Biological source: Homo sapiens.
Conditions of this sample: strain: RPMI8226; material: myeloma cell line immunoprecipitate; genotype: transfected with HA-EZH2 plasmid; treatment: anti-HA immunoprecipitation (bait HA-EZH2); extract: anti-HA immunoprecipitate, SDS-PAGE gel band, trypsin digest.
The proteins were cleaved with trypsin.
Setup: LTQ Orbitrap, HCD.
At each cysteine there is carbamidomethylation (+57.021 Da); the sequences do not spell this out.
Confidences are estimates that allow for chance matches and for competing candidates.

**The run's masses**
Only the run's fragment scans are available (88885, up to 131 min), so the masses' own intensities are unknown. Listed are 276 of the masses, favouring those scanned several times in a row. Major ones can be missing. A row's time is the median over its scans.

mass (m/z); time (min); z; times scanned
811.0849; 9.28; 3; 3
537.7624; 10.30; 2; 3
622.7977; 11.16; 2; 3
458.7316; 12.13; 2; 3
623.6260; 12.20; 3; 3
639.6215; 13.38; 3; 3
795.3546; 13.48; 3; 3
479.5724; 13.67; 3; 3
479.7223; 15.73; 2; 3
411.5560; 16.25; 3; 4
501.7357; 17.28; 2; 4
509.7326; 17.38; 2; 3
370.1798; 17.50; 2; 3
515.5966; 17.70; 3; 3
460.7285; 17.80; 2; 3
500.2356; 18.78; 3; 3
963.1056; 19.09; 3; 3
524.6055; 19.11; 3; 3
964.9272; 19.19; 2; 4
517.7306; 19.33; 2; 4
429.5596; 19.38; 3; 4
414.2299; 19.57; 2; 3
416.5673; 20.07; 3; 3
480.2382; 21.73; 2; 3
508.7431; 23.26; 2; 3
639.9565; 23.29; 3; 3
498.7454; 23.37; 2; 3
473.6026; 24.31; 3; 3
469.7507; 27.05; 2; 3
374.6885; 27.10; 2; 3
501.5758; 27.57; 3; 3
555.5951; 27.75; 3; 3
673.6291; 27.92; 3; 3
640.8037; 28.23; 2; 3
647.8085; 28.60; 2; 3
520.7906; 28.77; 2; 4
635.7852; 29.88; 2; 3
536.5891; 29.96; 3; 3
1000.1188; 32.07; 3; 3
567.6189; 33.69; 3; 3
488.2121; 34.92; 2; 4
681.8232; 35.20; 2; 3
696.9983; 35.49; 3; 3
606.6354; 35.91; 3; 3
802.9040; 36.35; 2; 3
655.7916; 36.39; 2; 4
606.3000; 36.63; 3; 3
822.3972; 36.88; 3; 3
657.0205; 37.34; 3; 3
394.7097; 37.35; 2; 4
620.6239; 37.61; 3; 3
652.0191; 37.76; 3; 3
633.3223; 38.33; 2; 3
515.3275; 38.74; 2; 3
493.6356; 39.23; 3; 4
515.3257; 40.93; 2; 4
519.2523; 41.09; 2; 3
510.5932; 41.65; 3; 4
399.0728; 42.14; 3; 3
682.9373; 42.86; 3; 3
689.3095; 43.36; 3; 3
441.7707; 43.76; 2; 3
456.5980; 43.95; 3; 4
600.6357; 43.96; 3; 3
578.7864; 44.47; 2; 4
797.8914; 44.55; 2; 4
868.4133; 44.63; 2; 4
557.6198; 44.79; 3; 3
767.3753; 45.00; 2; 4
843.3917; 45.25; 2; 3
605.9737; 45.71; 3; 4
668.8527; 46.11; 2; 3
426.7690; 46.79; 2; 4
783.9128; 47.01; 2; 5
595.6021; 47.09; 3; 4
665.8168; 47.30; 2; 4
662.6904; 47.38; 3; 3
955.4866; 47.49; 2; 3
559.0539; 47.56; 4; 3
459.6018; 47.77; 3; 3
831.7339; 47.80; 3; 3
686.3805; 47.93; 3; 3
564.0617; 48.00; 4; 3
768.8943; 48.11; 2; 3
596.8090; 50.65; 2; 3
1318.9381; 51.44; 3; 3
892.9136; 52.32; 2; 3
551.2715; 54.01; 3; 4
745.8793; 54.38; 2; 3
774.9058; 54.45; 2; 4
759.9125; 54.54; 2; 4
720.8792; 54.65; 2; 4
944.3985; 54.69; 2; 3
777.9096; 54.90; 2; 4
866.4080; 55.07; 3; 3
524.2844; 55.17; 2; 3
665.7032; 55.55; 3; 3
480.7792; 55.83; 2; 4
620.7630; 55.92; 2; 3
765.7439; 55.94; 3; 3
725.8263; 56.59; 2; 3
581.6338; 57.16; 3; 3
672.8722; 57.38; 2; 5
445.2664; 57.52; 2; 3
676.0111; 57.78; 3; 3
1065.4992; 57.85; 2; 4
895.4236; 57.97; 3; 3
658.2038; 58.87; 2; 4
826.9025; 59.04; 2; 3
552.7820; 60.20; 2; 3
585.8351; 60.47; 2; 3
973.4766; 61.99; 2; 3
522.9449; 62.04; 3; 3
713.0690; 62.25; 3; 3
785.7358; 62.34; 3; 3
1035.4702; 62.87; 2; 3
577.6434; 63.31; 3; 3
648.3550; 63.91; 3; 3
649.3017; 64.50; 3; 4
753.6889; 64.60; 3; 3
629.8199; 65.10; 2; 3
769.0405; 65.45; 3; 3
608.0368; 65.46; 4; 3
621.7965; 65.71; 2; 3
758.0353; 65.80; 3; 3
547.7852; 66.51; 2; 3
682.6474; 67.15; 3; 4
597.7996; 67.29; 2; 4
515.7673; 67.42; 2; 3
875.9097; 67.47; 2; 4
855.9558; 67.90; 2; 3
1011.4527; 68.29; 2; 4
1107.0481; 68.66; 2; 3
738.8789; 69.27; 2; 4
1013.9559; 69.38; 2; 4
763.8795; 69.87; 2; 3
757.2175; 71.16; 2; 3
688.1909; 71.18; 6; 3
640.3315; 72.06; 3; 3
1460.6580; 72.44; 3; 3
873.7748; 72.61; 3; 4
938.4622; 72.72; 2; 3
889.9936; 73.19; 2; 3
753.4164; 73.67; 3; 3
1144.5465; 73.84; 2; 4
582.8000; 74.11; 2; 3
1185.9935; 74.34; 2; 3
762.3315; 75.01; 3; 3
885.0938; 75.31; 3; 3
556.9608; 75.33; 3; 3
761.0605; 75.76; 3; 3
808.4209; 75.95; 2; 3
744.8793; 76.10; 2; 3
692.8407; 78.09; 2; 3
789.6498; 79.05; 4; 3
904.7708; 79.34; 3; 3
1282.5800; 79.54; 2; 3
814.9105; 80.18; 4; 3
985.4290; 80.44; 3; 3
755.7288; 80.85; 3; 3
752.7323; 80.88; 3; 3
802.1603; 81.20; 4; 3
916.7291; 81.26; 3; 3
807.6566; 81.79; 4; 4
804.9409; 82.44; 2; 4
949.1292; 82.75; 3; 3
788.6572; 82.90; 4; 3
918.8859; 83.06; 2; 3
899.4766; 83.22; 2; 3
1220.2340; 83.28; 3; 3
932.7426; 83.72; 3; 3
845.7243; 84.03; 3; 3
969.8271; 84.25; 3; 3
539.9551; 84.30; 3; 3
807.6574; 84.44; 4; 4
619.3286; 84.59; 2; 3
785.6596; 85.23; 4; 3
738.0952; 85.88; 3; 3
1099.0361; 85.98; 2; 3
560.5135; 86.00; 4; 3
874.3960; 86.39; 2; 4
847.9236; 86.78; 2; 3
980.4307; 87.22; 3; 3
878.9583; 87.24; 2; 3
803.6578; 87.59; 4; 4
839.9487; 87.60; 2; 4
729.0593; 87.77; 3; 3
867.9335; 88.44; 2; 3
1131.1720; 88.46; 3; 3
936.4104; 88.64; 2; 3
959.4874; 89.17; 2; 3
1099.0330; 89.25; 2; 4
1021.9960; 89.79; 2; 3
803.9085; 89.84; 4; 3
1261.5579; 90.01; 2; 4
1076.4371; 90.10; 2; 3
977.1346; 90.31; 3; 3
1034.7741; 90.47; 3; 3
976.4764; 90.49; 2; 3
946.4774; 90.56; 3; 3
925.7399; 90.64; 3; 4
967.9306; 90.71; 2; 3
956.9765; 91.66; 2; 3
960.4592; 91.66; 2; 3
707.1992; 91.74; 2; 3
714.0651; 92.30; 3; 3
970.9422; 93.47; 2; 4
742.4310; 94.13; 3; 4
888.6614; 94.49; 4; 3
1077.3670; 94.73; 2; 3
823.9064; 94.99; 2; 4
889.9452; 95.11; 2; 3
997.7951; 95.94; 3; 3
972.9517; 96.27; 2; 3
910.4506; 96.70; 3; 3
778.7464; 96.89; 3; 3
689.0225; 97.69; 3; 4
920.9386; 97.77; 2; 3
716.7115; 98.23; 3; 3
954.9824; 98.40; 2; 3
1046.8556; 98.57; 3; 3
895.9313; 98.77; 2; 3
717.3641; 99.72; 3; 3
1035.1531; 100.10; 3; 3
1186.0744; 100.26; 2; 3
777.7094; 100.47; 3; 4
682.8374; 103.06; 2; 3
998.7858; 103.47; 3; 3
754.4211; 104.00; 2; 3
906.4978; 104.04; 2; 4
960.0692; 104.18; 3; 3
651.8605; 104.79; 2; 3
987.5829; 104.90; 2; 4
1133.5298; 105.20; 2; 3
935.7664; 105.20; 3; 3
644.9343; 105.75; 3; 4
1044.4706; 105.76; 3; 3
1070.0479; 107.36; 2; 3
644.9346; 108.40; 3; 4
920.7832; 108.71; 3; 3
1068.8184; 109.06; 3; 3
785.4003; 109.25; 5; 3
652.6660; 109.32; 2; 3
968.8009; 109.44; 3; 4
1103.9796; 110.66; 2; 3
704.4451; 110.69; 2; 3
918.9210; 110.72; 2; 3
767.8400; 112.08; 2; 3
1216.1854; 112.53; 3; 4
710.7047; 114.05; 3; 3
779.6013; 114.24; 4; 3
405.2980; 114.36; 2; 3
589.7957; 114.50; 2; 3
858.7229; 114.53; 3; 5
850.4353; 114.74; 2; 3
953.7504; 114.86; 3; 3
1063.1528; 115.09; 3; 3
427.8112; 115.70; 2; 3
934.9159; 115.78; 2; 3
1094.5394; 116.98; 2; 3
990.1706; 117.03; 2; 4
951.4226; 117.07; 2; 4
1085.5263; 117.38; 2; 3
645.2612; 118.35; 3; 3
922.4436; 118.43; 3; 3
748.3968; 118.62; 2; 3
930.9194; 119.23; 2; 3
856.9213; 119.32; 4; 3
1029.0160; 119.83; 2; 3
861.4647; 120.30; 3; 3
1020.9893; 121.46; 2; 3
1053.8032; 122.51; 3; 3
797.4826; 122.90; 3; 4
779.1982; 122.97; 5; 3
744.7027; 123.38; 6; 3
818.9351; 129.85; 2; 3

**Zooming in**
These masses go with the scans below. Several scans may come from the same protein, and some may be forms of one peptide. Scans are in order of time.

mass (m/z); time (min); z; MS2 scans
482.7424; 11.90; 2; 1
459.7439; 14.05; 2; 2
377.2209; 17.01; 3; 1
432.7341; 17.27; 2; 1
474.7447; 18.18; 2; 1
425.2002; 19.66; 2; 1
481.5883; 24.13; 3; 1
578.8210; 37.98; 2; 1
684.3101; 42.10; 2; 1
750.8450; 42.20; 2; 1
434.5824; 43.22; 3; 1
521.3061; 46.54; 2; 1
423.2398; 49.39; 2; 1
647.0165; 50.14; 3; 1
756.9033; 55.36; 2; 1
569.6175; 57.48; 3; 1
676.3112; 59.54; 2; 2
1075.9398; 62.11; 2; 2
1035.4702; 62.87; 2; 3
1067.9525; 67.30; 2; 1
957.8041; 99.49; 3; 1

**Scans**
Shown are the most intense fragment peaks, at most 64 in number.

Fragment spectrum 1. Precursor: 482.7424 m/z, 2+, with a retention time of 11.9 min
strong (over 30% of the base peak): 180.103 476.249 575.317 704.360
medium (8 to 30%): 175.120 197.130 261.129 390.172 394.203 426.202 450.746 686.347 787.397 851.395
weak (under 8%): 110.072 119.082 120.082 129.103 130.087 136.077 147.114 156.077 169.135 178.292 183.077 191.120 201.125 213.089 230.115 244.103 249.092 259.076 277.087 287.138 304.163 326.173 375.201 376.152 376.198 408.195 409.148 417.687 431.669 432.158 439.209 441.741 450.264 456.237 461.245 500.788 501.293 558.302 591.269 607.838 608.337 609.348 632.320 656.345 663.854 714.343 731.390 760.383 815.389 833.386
Proposed peptide: IM[+15.9949]EVTAER (0.99)
From: Phosphorylase b kinase gamma catalytic chain, liver/testis isoform (PHKG2, P15735)
Assignments:
m/z 175.120: y1
m/z 304.163: y2
m/z 375.201: y3
m/z 476.249: y4
m/z 575.317: y5
m/z 704.360: y6
m/z 851.395: y7
m/z 426.202: y7++
m/z 261.129: b2
m/z 390.172: b3
m/z 287.138: y2-NH3
m/z 230.115: y4-NH3++
m/z 686.347: y6-H2O
m/z 787.397: y7-CH4SO
m/z 833.386: y7-H2O
m/z 394.203: y7-CH4SO++
m/z 417.687: y7-NH3++
m/z 197.130: b2-CH4SO
m/z 326.173: b3-CH4SO
m/z 450.746: prec-CH4SO++
m/z 201.125: internal VT
m/z 249.092: internal M[+15.9949]E-CO
m/z 259.076: internal M[+15.9949]E-H2O
m/z 277.087: internal M[+15.9949]E

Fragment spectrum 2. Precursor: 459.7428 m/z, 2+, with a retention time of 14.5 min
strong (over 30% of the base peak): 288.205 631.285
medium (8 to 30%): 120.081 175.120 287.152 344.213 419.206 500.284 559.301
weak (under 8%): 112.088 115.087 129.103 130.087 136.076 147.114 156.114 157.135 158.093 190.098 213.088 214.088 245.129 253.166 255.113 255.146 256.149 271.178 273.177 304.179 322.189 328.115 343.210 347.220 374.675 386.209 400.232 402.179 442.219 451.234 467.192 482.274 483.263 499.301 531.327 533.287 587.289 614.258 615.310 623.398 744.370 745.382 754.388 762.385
Proposed peptide: FRDPDLR (0.99)
From: RNA binding protein fox-1 homolog 1 (RBFOX1, Q9NWB1) (or a close relative)
Assignments:
m/z 175.120: y1
m/z 288.205: y2
m/z 500.284: y4
m/z 615.310: y5
m/z 386.209: y6++
m/z 304.179: b2
m/z 419.206: b3
m/z 631.285: b5
m/z 744.370: b6
m/z 158.093: y1-NH3
m/z 271.178: y2-NH3
m/z 482.274: y4-H2O
m/z 483.263: y4-NH3
m/z 754.388: y6-NH3
m/z 287.152: b2-NH3
m/z 402.179: b3-NH3
m/z 614.258: b5-NH3
m/z 451.234: prec-NH3++
m/z 213.088: internal DP
m/z 328.115: internal DPD
m/z 112.088: imm. R-NH3
m/z 120.081: imm. F

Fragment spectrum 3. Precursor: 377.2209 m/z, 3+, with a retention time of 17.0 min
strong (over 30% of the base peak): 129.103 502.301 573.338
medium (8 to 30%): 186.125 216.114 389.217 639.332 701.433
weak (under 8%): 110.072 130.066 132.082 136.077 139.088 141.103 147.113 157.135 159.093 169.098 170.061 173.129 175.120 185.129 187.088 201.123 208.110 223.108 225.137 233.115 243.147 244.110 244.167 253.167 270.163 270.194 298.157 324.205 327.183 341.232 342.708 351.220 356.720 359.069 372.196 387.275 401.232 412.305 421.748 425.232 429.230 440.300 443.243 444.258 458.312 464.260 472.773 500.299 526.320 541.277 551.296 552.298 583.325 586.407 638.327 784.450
Proposed peptide: KNKWIVEGR (0.75); else something unlisted (0.25)
From: Bromodomain adjacent to zinc finger domain protein 2A (BAZ2A, Q9UIF9), if the peptide is right
Assignments:
m/z 175.120: y1
m/z 573.338: y5
m/z 444.258: y7++
m/z 243.147: b2
m/z 186.125: b3++
m/z 225.137: b2-H2O
m/z 270.163: b4-H2O++
m/z 429.230: internal NKW
m/z 159.093: imm. W

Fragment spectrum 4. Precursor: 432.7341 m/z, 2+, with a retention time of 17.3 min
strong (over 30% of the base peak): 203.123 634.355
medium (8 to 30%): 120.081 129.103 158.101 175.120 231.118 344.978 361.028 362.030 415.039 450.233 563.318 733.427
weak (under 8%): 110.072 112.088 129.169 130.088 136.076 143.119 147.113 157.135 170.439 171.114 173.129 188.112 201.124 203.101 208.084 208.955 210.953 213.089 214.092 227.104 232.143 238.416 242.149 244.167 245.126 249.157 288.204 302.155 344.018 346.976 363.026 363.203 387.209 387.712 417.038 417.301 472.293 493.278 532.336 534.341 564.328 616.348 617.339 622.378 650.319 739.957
Proposed peptide: MVALSTSR (0.99)
From: Queuine tRNA-ribosyltransferase catalytic subunit 1 (QTRT1, Q9BXR0)
Assignments:
m/z 175.120: y1
m/z 363.203: y3
m/z 450.233: y4
m/z 563.318: y5
m/z 634.355: y6
m/z 733.427: y7
m/z 231.118: b2
m/z 302.155: b3
m/z 245.126: y2-NH3
m/z 616.348: y6-H2O
m/z 203.123: a2
m/z 143.119: internal VA-CO
m/z 171.114: internal VA
m/z 173.129: internal LS-CO
m/z 201.124: internal LS
m/z 112.088: imm. R-NH3

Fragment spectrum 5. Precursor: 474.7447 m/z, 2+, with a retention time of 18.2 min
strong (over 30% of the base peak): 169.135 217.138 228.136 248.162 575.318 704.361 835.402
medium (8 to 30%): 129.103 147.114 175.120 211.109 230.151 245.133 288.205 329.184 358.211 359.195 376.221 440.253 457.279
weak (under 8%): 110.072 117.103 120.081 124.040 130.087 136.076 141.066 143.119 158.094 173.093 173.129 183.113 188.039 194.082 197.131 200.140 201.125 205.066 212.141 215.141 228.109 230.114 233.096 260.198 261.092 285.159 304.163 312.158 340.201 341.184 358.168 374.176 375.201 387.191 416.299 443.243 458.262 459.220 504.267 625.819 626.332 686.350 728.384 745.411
Against scan 1, this peptide measures about 16.00 Da lighter. Recurring here: that scan's y1, y2, y3, y5 and y6. Moved by the same mass: that scan's b2 to 245.133, b3 to 374.176, y7 to 835.402.
Proposed peptide: IMEVTAER (0.99)
From: Phosphorylase b kinase gamma catalytic chain, liver/testis isoform (PHKG2, P15735)
Assignments:
m/z 175.120: y1
m/z 304.163: y2
m/z 375.201: y3
m/z 575.318: y5
m/z 704.361: y6
m/z 835.402: y7
m/z 245.133: b2
m/z 374.176: b3
m/z 158.094: y1-NH3
m/z 459.220: y4-NH3
m/z 230.114: y4-NH3++
m/z 686.350: y6-H2O
m/z 217.138: a2

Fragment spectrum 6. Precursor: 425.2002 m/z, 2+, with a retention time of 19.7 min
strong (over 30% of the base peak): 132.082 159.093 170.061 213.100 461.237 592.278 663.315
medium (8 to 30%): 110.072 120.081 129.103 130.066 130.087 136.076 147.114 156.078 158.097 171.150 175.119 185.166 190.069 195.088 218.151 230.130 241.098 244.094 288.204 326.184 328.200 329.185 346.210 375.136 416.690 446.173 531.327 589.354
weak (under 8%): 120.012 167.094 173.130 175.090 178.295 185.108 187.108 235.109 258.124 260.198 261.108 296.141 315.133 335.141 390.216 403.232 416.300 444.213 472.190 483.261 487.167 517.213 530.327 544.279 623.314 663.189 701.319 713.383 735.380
Proposed peptide: WAMDQAK (0.99)
From: Heparan sulfate 2-O-sulfotransferase 1 (HS2ST1, Q7LGA3)
Assignments:
m/z 147.114: y1
m/z 218.151: y2
m/z 346.210: y3
m/z 461.237: y4
m/z 592.278: y5
m/z 663.315: y6
m/z 258.124: b2
m/z 129.103: y1-H2O
m/z 130.087: y1-NH3
m/z 328.200: y3-H2O
m/z 329.185: y3-NH3
m/z 444.213: y4-NH3
m/z 230.130: a2
m/z 416.690: prec-NH3++
m/z 315.133: internal DQA
m/z 375.136: internal MDQ
m/z 446.173: internal AMDQ
m/z 159.093: imm. W

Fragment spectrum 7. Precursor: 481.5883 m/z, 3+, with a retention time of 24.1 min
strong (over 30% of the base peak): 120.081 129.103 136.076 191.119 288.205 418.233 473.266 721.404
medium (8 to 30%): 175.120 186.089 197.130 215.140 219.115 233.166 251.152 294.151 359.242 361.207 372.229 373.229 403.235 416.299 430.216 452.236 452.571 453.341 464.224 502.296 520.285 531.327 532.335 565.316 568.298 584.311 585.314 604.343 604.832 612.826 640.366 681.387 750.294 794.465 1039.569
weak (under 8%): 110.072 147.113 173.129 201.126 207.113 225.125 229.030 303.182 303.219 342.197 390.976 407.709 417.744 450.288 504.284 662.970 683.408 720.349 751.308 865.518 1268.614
Proposed peptide: AFGQSSALLQHQR (0.99)
From: Zinc finger protein 358 (ZNF358, Q9NW07)
Assignments:
m/z 175.120: y1
m/z 303.182: y2
m/z 568.298: y4
m/z 681.387: y5
m/z 794.465: y6
m/z 1039.569: y9
m/z 520.285: y9++
m/z 584.311: y10++
m/z 612.826: y11++
m/z 219.115: b2
m/z 1268.614: b12
m/z 191.119: a2
m/z 110.072: imm. H
m/z 120.081: imm. F

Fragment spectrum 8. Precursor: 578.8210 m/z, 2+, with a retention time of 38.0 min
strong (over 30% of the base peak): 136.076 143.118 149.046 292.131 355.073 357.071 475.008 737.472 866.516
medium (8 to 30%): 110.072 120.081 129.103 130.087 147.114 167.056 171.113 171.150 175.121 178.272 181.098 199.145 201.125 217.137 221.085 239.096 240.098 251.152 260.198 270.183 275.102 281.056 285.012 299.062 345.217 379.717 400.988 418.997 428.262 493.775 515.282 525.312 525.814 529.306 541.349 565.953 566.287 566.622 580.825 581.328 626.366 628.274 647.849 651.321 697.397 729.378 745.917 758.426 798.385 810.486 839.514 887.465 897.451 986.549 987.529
Proposed peptide: GIVEHDFVIK (0.99)
From: Guanine nucleotide-binding protein subunit alpha-12 (GNA12, Q03113)
Assignments:
m/z 147.114: y1
m/z 260.198: y2
m/z 758.426: y6
m/z 379.717: y6++
m/z 887.465: y7
m/z 986.549: y8
m/z 493.775: y8++
m/z 171.113: b2
m/z 270.183: b3
m/z 651.321: b6
m/z 798.385: b7
m/z 897.451: b8
m/z 129.103: y1-H2O
m/z 130.087: y1-NH3
m/z 143.118: a2
m/z 110.072: imm. H
m/z 120.081: imm. F

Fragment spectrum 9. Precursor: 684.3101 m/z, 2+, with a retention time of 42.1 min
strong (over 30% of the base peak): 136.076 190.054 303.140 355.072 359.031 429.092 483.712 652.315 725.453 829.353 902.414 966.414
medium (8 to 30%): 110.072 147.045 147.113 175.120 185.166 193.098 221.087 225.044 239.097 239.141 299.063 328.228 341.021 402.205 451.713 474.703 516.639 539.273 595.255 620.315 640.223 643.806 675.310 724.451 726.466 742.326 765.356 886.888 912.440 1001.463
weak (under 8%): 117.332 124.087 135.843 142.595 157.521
Proposed peptide: [+42.0106]-M[+15.9949]LVHSFSAM[+15.9949]DR (0.99)
From: Isoform 2 of Transcription factor AP-2-alpha (TFAP2A, P05549-5)
Assignments:
m/z 175.120: y1
m/z 595.255: y5
m/z 742.326: y6
m/z 829.353: y7
m/z 966.414: y8
m/z 483.712: y8++
m/z 190.054: b1
m/z 303.140: b2
m/z 402.205: b3
m/z 539.273: b4
m/z 765.356: y7-CH4SO
m/z 902.414: y8-CH4SO
m/z 451.713: y8-CH4SO++
m/z 474.703: y8-H2O++
m/z 239.141: b2-CH4SO
m/z 652.315: prec-CH4SO++
m/z 675.310: prec-H2O++
m/z 110.072: imm. H

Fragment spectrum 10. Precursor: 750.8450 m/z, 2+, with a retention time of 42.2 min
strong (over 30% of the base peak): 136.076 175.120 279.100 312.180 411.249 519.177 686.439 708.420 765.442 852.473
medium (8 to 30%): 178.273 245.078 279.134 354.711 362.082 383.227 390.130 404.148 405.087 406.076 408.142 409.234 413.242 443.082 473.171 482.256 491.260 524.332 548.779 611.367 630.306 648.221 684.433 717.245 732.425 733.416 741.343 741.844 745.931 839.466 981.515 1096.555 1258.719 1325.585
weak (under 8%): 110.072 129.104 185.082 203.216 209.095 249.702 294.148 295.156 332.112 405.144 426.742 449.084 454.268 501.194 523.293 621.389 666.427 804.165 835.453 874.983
Proposed peptide: MESGDEAAIERHR (0.90)
From: Ribonuclease H2 subunit C (RNASEH2C, Q8TDP1)
Assignments:
m/z 175.120: y1
m/z 312.180: y2
m/z 852.473: y7
m/z 426.742: y7++
m/z 981.515: y8
m/z 491.260: y8++
m/z 1096.555: y9
m/z 548.779: y9++
m/z 405.144: b4
m/z 295.156: y2-NH3
m/z 835.453: y7-NH3
m/z 482.256: y8-H2O++
m/z 741.844: prec-H2O++
m/z 110.072: imm. H

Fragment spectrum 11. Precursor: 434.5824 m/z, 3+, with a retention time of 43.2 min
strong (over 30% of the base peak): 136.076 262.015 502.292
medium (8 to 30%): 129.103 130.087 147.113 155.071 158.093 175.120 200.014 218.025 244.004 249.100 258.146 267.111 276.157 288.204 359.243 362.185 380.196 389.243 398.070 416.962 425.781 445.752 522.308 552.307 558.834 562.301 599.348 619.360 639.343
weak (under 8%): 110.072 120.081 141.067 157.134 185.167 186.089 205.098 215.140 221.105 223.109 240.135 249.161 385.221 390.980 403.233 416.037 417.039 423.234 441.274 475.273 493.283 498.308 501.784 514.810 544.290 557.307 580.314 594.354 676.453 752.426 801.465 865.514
Proposed peptide: NALLRDPYALR (0.99)
From: Phosphorylase b kinase gamma catalytic chain, liver/testis isoform (PHKG2, P15735)
Assignments:
m/z 175.120: y1
m/z 288.204: y2
m/z 359.243: y3
m/z 522.308: y4
m/z 619.360: y5
m/z 445.752: y7++
m/z 502.292: y8++
m/z 558.834: y9++
m/z 594.354: y10++
m/z 186.089: b2
m/z 493.283: y8-H2O++
m/z 158.093: a2
m/z 385.221: internal LRD
m/z 498.308: internal LLRD
m/z 136.076: imm. Y

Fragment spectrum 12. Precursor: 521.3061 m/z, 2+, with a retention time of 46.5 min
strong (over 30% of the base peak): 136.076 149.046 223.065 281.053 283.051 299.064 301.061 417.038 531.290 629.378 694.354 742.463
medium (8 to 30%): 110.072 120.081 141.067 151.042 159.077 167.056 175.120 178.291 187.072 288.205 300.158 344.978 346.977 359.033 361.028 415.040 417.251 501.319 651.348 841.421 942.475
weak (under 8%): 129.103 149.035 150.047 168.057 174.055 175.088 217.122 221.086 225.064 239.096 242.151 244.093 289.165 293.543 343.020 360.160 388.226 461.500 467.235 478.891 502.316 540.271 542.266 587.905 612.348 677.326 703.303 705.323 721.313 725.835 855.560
Proposed peptide: GEILQIVNR (0.99)
From: Protein PALS2 (PALS2, Q9NZW5)
Assignments:
m/z 175.120: y1
m/z 289.165: y2
m/z 388.226: y3
m/z 501.319: y4
m/z 629.378: y5
m/z 742.463: y6
m/z 855.560: y7
m/z 187.072: b2
m/z 300.158: b3
m/z 612.348: y5-NH3
m/z 159.077: a2

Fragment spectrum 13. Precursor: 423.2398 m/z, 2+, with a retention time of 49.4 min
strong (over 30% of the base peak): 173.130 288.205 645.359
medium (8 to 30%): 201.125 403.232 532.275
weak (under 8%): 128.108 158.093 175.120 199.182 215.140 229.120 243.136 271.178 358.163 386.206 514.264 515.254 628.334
Proposed peptide: SIIEDLR (0.98)
From: Keratin, type I cytoskeletal 24 (KRT24, Q2M2I5) (or a close relative), a common contaminant
Assignments:
m/z 175.120: y1
m/z 288.205: y2
m/z 403.232: y3
m/z 532.275: y4
m/z 645.359: y5
m/z 201.125: b2
m/z 158.093: y1-NH3
m/z 271.178: y2-NH3
m/z 386.206: y3-NH3
m/z 514.264: y4-H2O
m/z 515.254: y4-NH3
m/z 628.334: y5-NH3
m/z 173.130: a2
m/z 215.140: internal IE-CO
m/z 229.120: internal DL
m/z 243.136: internal IE
m/z 358.163: internal IED

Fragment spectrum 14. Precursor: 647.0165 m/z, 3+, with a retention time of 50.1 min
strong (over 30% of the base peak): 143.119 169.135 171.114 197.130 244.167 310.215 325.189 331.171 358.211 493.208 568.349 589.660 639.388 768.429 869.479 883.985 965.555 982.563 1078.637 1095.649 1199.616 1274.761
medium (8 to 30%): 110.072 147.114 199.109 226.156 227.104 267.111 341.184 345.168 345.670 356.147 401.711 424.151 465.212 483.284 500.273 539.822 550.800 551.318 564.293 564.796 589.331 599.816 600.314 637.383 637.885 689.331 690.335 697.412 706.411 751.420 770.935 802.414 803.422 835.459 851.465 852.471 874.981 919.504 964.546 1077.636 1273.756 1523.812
Proposed peptide: GDPGPP[+15.9949]GPLGLDGKPGLPGPK (0.25); else GDP[+15.9949]GPPGPLGLDGKPGLPGPK (0.10); else something unlisted (0.65)
The fragments leave the site open.
From: Isoform 2 of Collagen alpha-1(XXIII) chain (COL23A1, Q86Y22-2), if the peptide is right
Assignments (first sequence):
m/z 147.114: y1
m/z 244.167: y2
m/z 568.349: y6
m/z 965.555: y10
m/z 483.284: y10++
m/z 1078.637: y11
m/z 539.822: y11++
m/z 835.459: y18++
m/z 883.985: y19++
m/z 226.156: y2-H2O
m/z 551.318: y6-NH3
m/z 874.981: y19-H2O++
m/z 1523.812: b17-H2O
m/z 325.189: internal GPLG

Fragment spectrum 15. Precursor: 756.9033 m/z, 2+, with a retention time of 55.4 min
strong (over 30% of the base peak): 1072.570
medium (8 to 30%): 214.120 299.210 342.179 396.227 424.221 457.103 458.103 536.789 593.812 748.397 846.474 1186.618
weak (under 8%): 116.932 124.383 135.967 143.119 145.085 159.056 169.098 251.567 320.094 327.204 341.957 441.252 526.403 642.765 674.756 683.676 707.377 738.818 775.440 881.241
Proposed peptide: VGGLNPEATEEKIR (0.90)
From: Isoform 2 of Heterogeneous nuclear ribonucleoprotein A/B (HNRNPAB, Q99729-2) (or a close relative)
Assignments:
m/z 775.440: y6
m/z 846.474: y7
m/z 1072.570: y9
m/z 536.789: y9++
m/z 1186.618: y10
m/z 593.812: y10++
m/z 707.377: y13++
m/z 214.120: b3
m/z 327.204: b4
m/z 441.252: b5
m/z 424.221: b5-NH3
m/z 299.210: a4
m/z 748.397: prec-NH3++
m/z 342.179: internal GGLN

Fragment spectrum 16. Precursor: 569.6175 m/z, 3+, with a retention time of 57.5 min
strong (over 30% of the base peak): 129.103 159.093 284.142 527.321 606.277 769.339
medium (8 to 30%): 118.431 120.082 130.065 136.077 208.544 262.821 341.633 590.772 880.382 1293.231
Proposed peptide: DKLGIPWQYSENEK (0.60); else something unlisted (0.40)
From: Guanine nucleotide-binding protein subunit alpha-12 (GNA12, Q03113), if the peptide is right
Assignments:
m/z 606.277: y5
m/z 769.339: y6
m/z 590.772: y9++
m/z 527.321: b5
m/z 129.103: y1-H2O
m/z 880.382: y7-NH3
m/z 136.077: imm. Y
m/z 159.093: imm. W

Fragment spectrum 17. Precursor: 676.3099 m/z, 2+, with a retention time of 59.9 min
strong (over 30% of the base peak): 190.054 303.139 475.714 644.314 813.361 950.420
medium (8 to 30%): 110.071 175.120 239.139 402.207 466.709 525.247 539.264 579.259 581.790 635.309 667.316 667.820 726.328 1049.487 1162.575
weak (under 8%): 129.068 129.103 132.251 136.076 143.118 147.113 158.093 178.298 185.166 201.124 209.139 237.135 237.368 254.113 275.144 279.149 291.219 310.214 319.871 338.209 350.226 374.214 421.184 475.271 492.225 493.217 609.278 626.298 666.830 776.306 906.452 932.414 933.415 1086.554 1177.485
Against scan 9, the neutral mass is about 16.00 Da lighter. Recurring here: scan 9's b1, b2, b3, b4 and y1. Moved by the same mass, divided by the ion's charge: that scan's y5 to 579.259, y6 to 726.328, y7 to 813.361, y8 to 950.420, y8++ to 475.714.
Proposed peptide: [+42.0106]-M[+15.9949]LVHSFSAMDR (0.99)
From: Isoform 2 of Transcription factor AP-2-alpha (TFAP2A, P05549-5)
Assignments:
m/z 175.120: y1
m/z 421.184: y3
m/z 492.225: y4
m/z 579.259: y5
m/z 726.328: y6
m/z 813.361: y7
m/z 950.420: y8
m/z 475.714: y8++
m/z 1049.487: y9
m/z 525.247: y9++
m/z 1162.575: y10
m/z 581.790: y10++
m/z 190.054: b1
m/z 303.139: b2
m/z 402.207: b3
m/z 539.264: b4
m/z 626.298: b5
m/z 158.093: y1-NH3
m/z 932.414: y8-H2O
m/z 466.709: y8-H2O++
m/z 239.139: b2-CH4SO
m/z 338.209: b3-CH4SO
m/z 475.271: b4-CH4SO
m/z 275.144: a2
m/z 374.214: a3
m/z 644.314: prec-CH4SO++
m/z 209.139: internal VH-CO
m/z 237.135: internal VH
m/z 110.071: imm. H
m/z 933.415: y8-H2O isotope

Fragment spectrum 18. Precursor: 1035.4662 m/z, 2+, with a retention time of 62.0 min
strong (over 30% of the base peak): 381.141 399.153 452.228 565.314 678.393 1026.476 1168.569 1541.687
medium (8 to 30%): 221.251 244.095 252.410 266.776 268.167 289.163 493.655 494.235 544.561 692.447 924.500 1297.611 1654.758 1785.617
Proposed peptide: QDATLDEEEDM[+15.9949]VIIYNR (0.99)
From: Heparan sulfate 2-O-sulfotransferase 1 (HS2ST1, Q7LGA3)
Assignments:
m/z 289.163: y2
m/z 452.228: y3
m/z 565.314: y4
m/z 678.393: y5
m/z 924.500: y7
m/z 1168.569: y9
m/z 1297.611: y10
m/z 1541.687: y12
m/z 1654.758: y13
m/z 244.095: b2
m/z 399.153: b4-NH3
m/z 1026.476: prec-H2O++

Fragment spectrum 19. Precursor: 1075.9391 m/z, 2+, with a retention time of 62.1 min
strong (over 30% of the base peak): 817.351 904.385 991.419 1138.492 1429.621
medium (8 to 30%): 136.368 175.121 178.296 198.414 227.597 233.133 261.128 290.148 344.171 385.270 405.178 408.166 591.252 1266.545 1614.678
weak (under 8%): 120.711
Proposed peptide: M[+15.9949]IM[+15.9949]EGQYQFSSPEWDDR (0.99)
From: Phosphorylase b kinase gamma catalytic chain, liver/testis isoform (PHKG2, P15735)
Assignments:
m/z 175.121: y1
m/z 290.148: y2
m/z 405.178: y3
m/z 591.252: y4
m/z 817.351: y6
m/z 904.385: y7
m/z 991.419: y8
m/z 1138.492: y9
m/z 1266.545: y10
m/z 1429.621: y11
m/z 1614.678: y13
m/z 261.128: b2
m/z 408.166: b3
m/z 233.133: a2

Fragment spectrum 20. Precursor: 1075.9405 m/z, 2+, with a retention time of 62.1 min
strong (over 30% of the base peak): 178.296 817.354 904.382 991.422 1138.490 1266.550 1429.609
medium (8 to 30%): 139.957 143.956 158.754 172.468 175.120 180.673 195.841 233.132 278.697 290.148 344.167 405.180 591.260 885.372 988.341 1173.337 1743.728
Same precursor as scan 19 and at about the same time. Shared peaks include that scan's y3, y4, y6, y7, y8, y9, y10 and y11.
Proposed peptide: M[+15.9949]IM[+15.9949]EGQYQFSSPEWDDR (0.99)
From: Phosphorylase b kinase gamma catalytic chain, liver/testis isoform (PHKG2, P15735)
Assignments:
m/z 175.120: y1
m/z 290.148: y2
m/z 405.180: y3
m/z 591.260: y4
m/z 817.354: y6
m/z 904.382: y7
m/z 991.422: y8
m/z 1138.490: y9
m/z 1266.550: y10
m/z 1429.609: y11
m/z 1743.728: y14
m/z 344.167: b3-CH4SO
m/z 233.132: a2

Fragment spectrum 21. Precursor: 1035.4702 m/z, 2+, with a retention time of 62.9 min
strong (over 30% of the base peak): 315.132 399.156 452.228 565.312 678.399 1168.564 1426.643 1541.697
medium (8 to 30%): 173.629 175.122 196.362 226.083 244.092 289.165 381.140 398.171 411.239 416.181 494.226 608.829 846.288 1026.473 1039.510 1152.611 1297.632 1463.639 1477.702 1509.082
Same precursor as scan 18. Shared peaks include that scan's b2, y2, y3, y4, y5, y9, y10 and y12.
Proposed peptide: QDATLDEEEDM[+15.9949]VIIYNR (0.99)
From: Heparan sulfate 2-O-sulfotransferase 1 (HS2ST1, Q7LGA3)
Assignments:
m/z 175.122: y1
m/z 289.165: y2
m/z 452.228: y3
m/z 565.312: y4
m/z 678.399: y5
m/z 1039.510: y8
m/z 1168.564: y9
m/z 1297.632: y10
m/z 1426.643: y11
m/z 1541.697: y12
m/z 244.092: b2
m/z 315.132: b3
m/z 416.181: b4
m/z 226.083: b2-H2O
m/z 398.171: b4-H2O
m/z 399.156: b4-NH3
m/z 1026.473: prec-H2O++

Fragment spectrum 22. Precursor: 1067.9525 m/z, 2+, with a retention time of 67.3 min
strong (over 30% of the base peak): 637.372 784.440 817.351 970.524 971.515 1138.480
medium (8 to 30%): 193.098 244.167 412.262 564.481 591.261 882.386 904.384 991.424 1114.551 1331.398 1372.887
Relative to scan 19, this peptide measures about 15.97 Da lighter. Recurring here: that scan's y4, y6, y7, y8 and y9.
Proposed peptide: MIM[+15.9949]EGQYQFSSPEWDDR (0.65); else M[+15.9949]IMEGQYQFSSPEWDDR (0.25)
The fragments leave the site open.
From: Phosphorylase b kinase gamma catalytic chain, liver/testis isoform (PHKG2, P15735)
Assignments (first sequence):
m/z 591.261: y4
m/z 817.351: y6
m/z 904.384: y7
m/z 991.424: y8
m/z 1138.480: y9

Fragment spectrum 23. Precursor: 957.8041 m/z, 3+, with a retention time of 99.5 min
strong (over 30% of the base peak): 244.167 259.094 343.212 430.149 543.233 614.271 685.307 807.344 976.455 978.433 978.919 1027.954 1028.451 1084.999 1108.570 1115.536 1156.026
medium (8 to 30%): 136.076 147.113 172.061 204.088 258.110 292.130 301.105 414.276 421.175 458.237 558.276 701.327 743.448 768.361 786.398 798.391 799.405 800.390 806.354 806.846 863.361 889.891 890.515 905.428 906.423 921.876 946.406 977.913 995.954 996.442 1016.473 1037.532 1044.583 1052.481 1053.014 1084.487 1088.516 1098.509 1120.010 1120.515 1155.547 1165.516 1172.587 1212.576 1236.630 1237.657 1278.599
Proposed peptide: no peptide assigned
Some peaks fit a peptide that may have been co-isolated: NSQLDKNSEVYQEVQAM[+15.9949]FDTLGIPK [z=3] - y1 147.113, y2 244.167, b7 800.390, y9 1037.532, y10 1108.570, b10 1115.536, y11 1236.630, b11 1278.599

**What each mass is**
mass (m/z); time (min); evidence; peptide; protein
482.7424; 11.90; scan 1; IM[+15.9949]EVTAER; PHKG2
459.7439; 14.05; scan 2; FRDPDLR; RBFOX1 (or a close relative)
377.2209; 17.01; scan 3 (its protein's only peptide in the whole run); KNKWIVEGR (uncertain); BAZ2A, if the peptide is right (rests on one peptide)
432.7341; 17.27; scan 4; MVALSTSR; QTRT1
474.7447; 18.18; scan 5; IMEVTAER; PHKG2
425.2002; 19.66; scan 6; WAMDQAK; HS2ST1
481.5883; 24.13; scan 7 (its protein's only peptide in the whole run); AFGQSSALLQHQR; ZNF358 (rests on one peptide)
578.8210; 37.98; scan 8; GIVEHDFVIK; GNA12
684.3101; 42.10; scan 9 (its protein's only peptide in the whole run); [+42.0106]-M[+15.9949]LVHSFSAM[+15.9949]DR; TFAP2A (rests on one peptide)
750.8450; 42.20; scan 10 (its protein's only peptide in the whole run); MESGDEAAIERHR; RNASEH2C (rests on one peptide)
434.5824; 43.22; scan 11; NALLRDPYALR; PHKG2
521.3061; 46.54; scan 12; GEILQIVNR; PALS2
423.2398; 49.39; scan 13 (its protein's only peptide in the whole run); SIIEDLR; KRT24 (or a close relative), a contaminant (rests on one peptide)
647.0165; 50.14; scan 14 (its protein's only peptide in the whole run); GDPGPP[+15.9949]GPLGLDGKPGLPGPK (only a guess); COL23A1, if the peptide is right (rests on one peptide)
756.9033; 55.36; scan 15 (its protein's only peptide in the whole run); VGGLNPEATEEKIR; HNRNPAB (or a close relative) (rests on one peptide)
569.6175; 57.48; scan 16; DKLGIPWQYSENEK (uncertain); GNA12, if the peptide is right
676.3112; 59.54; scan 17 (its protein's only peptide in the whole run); [+42.0106]-M[+15.9949]LVHSFSAMDR; TFAP2A (rests on one peptide)
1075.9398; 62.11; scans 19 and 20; M[+15.9949]IM[+15.9949]EGQYQFSSPEWDDR; PHKG2
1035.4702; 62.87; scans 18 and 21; QDATLDEEEDM[+15.9949]VIIYNR; HS2ST1
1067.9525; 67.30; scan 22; MIM[+15.9949]EGQYQFSSPEWDDR (site uncertain); PHKG2
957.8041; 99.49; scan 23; unknown; -

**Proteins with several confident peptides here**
- Scans 1, 5, 11, 19, 20 and 22: 3 peptides of Phosphorylase b kinase gamma catalytic chain, liver/testis isoform (PHKG2, P15735). These scans cover residues 54-61, 244-260 and 334-344 of its 406 residues.
- Scans 6, 18 and 21: 2 peptides of Heparan sulfate 2-O-sulfotransferase 1 (HS2ST1, Q7LGA3). These scans cover residues 64-80 and 235-241 of its 356 residues.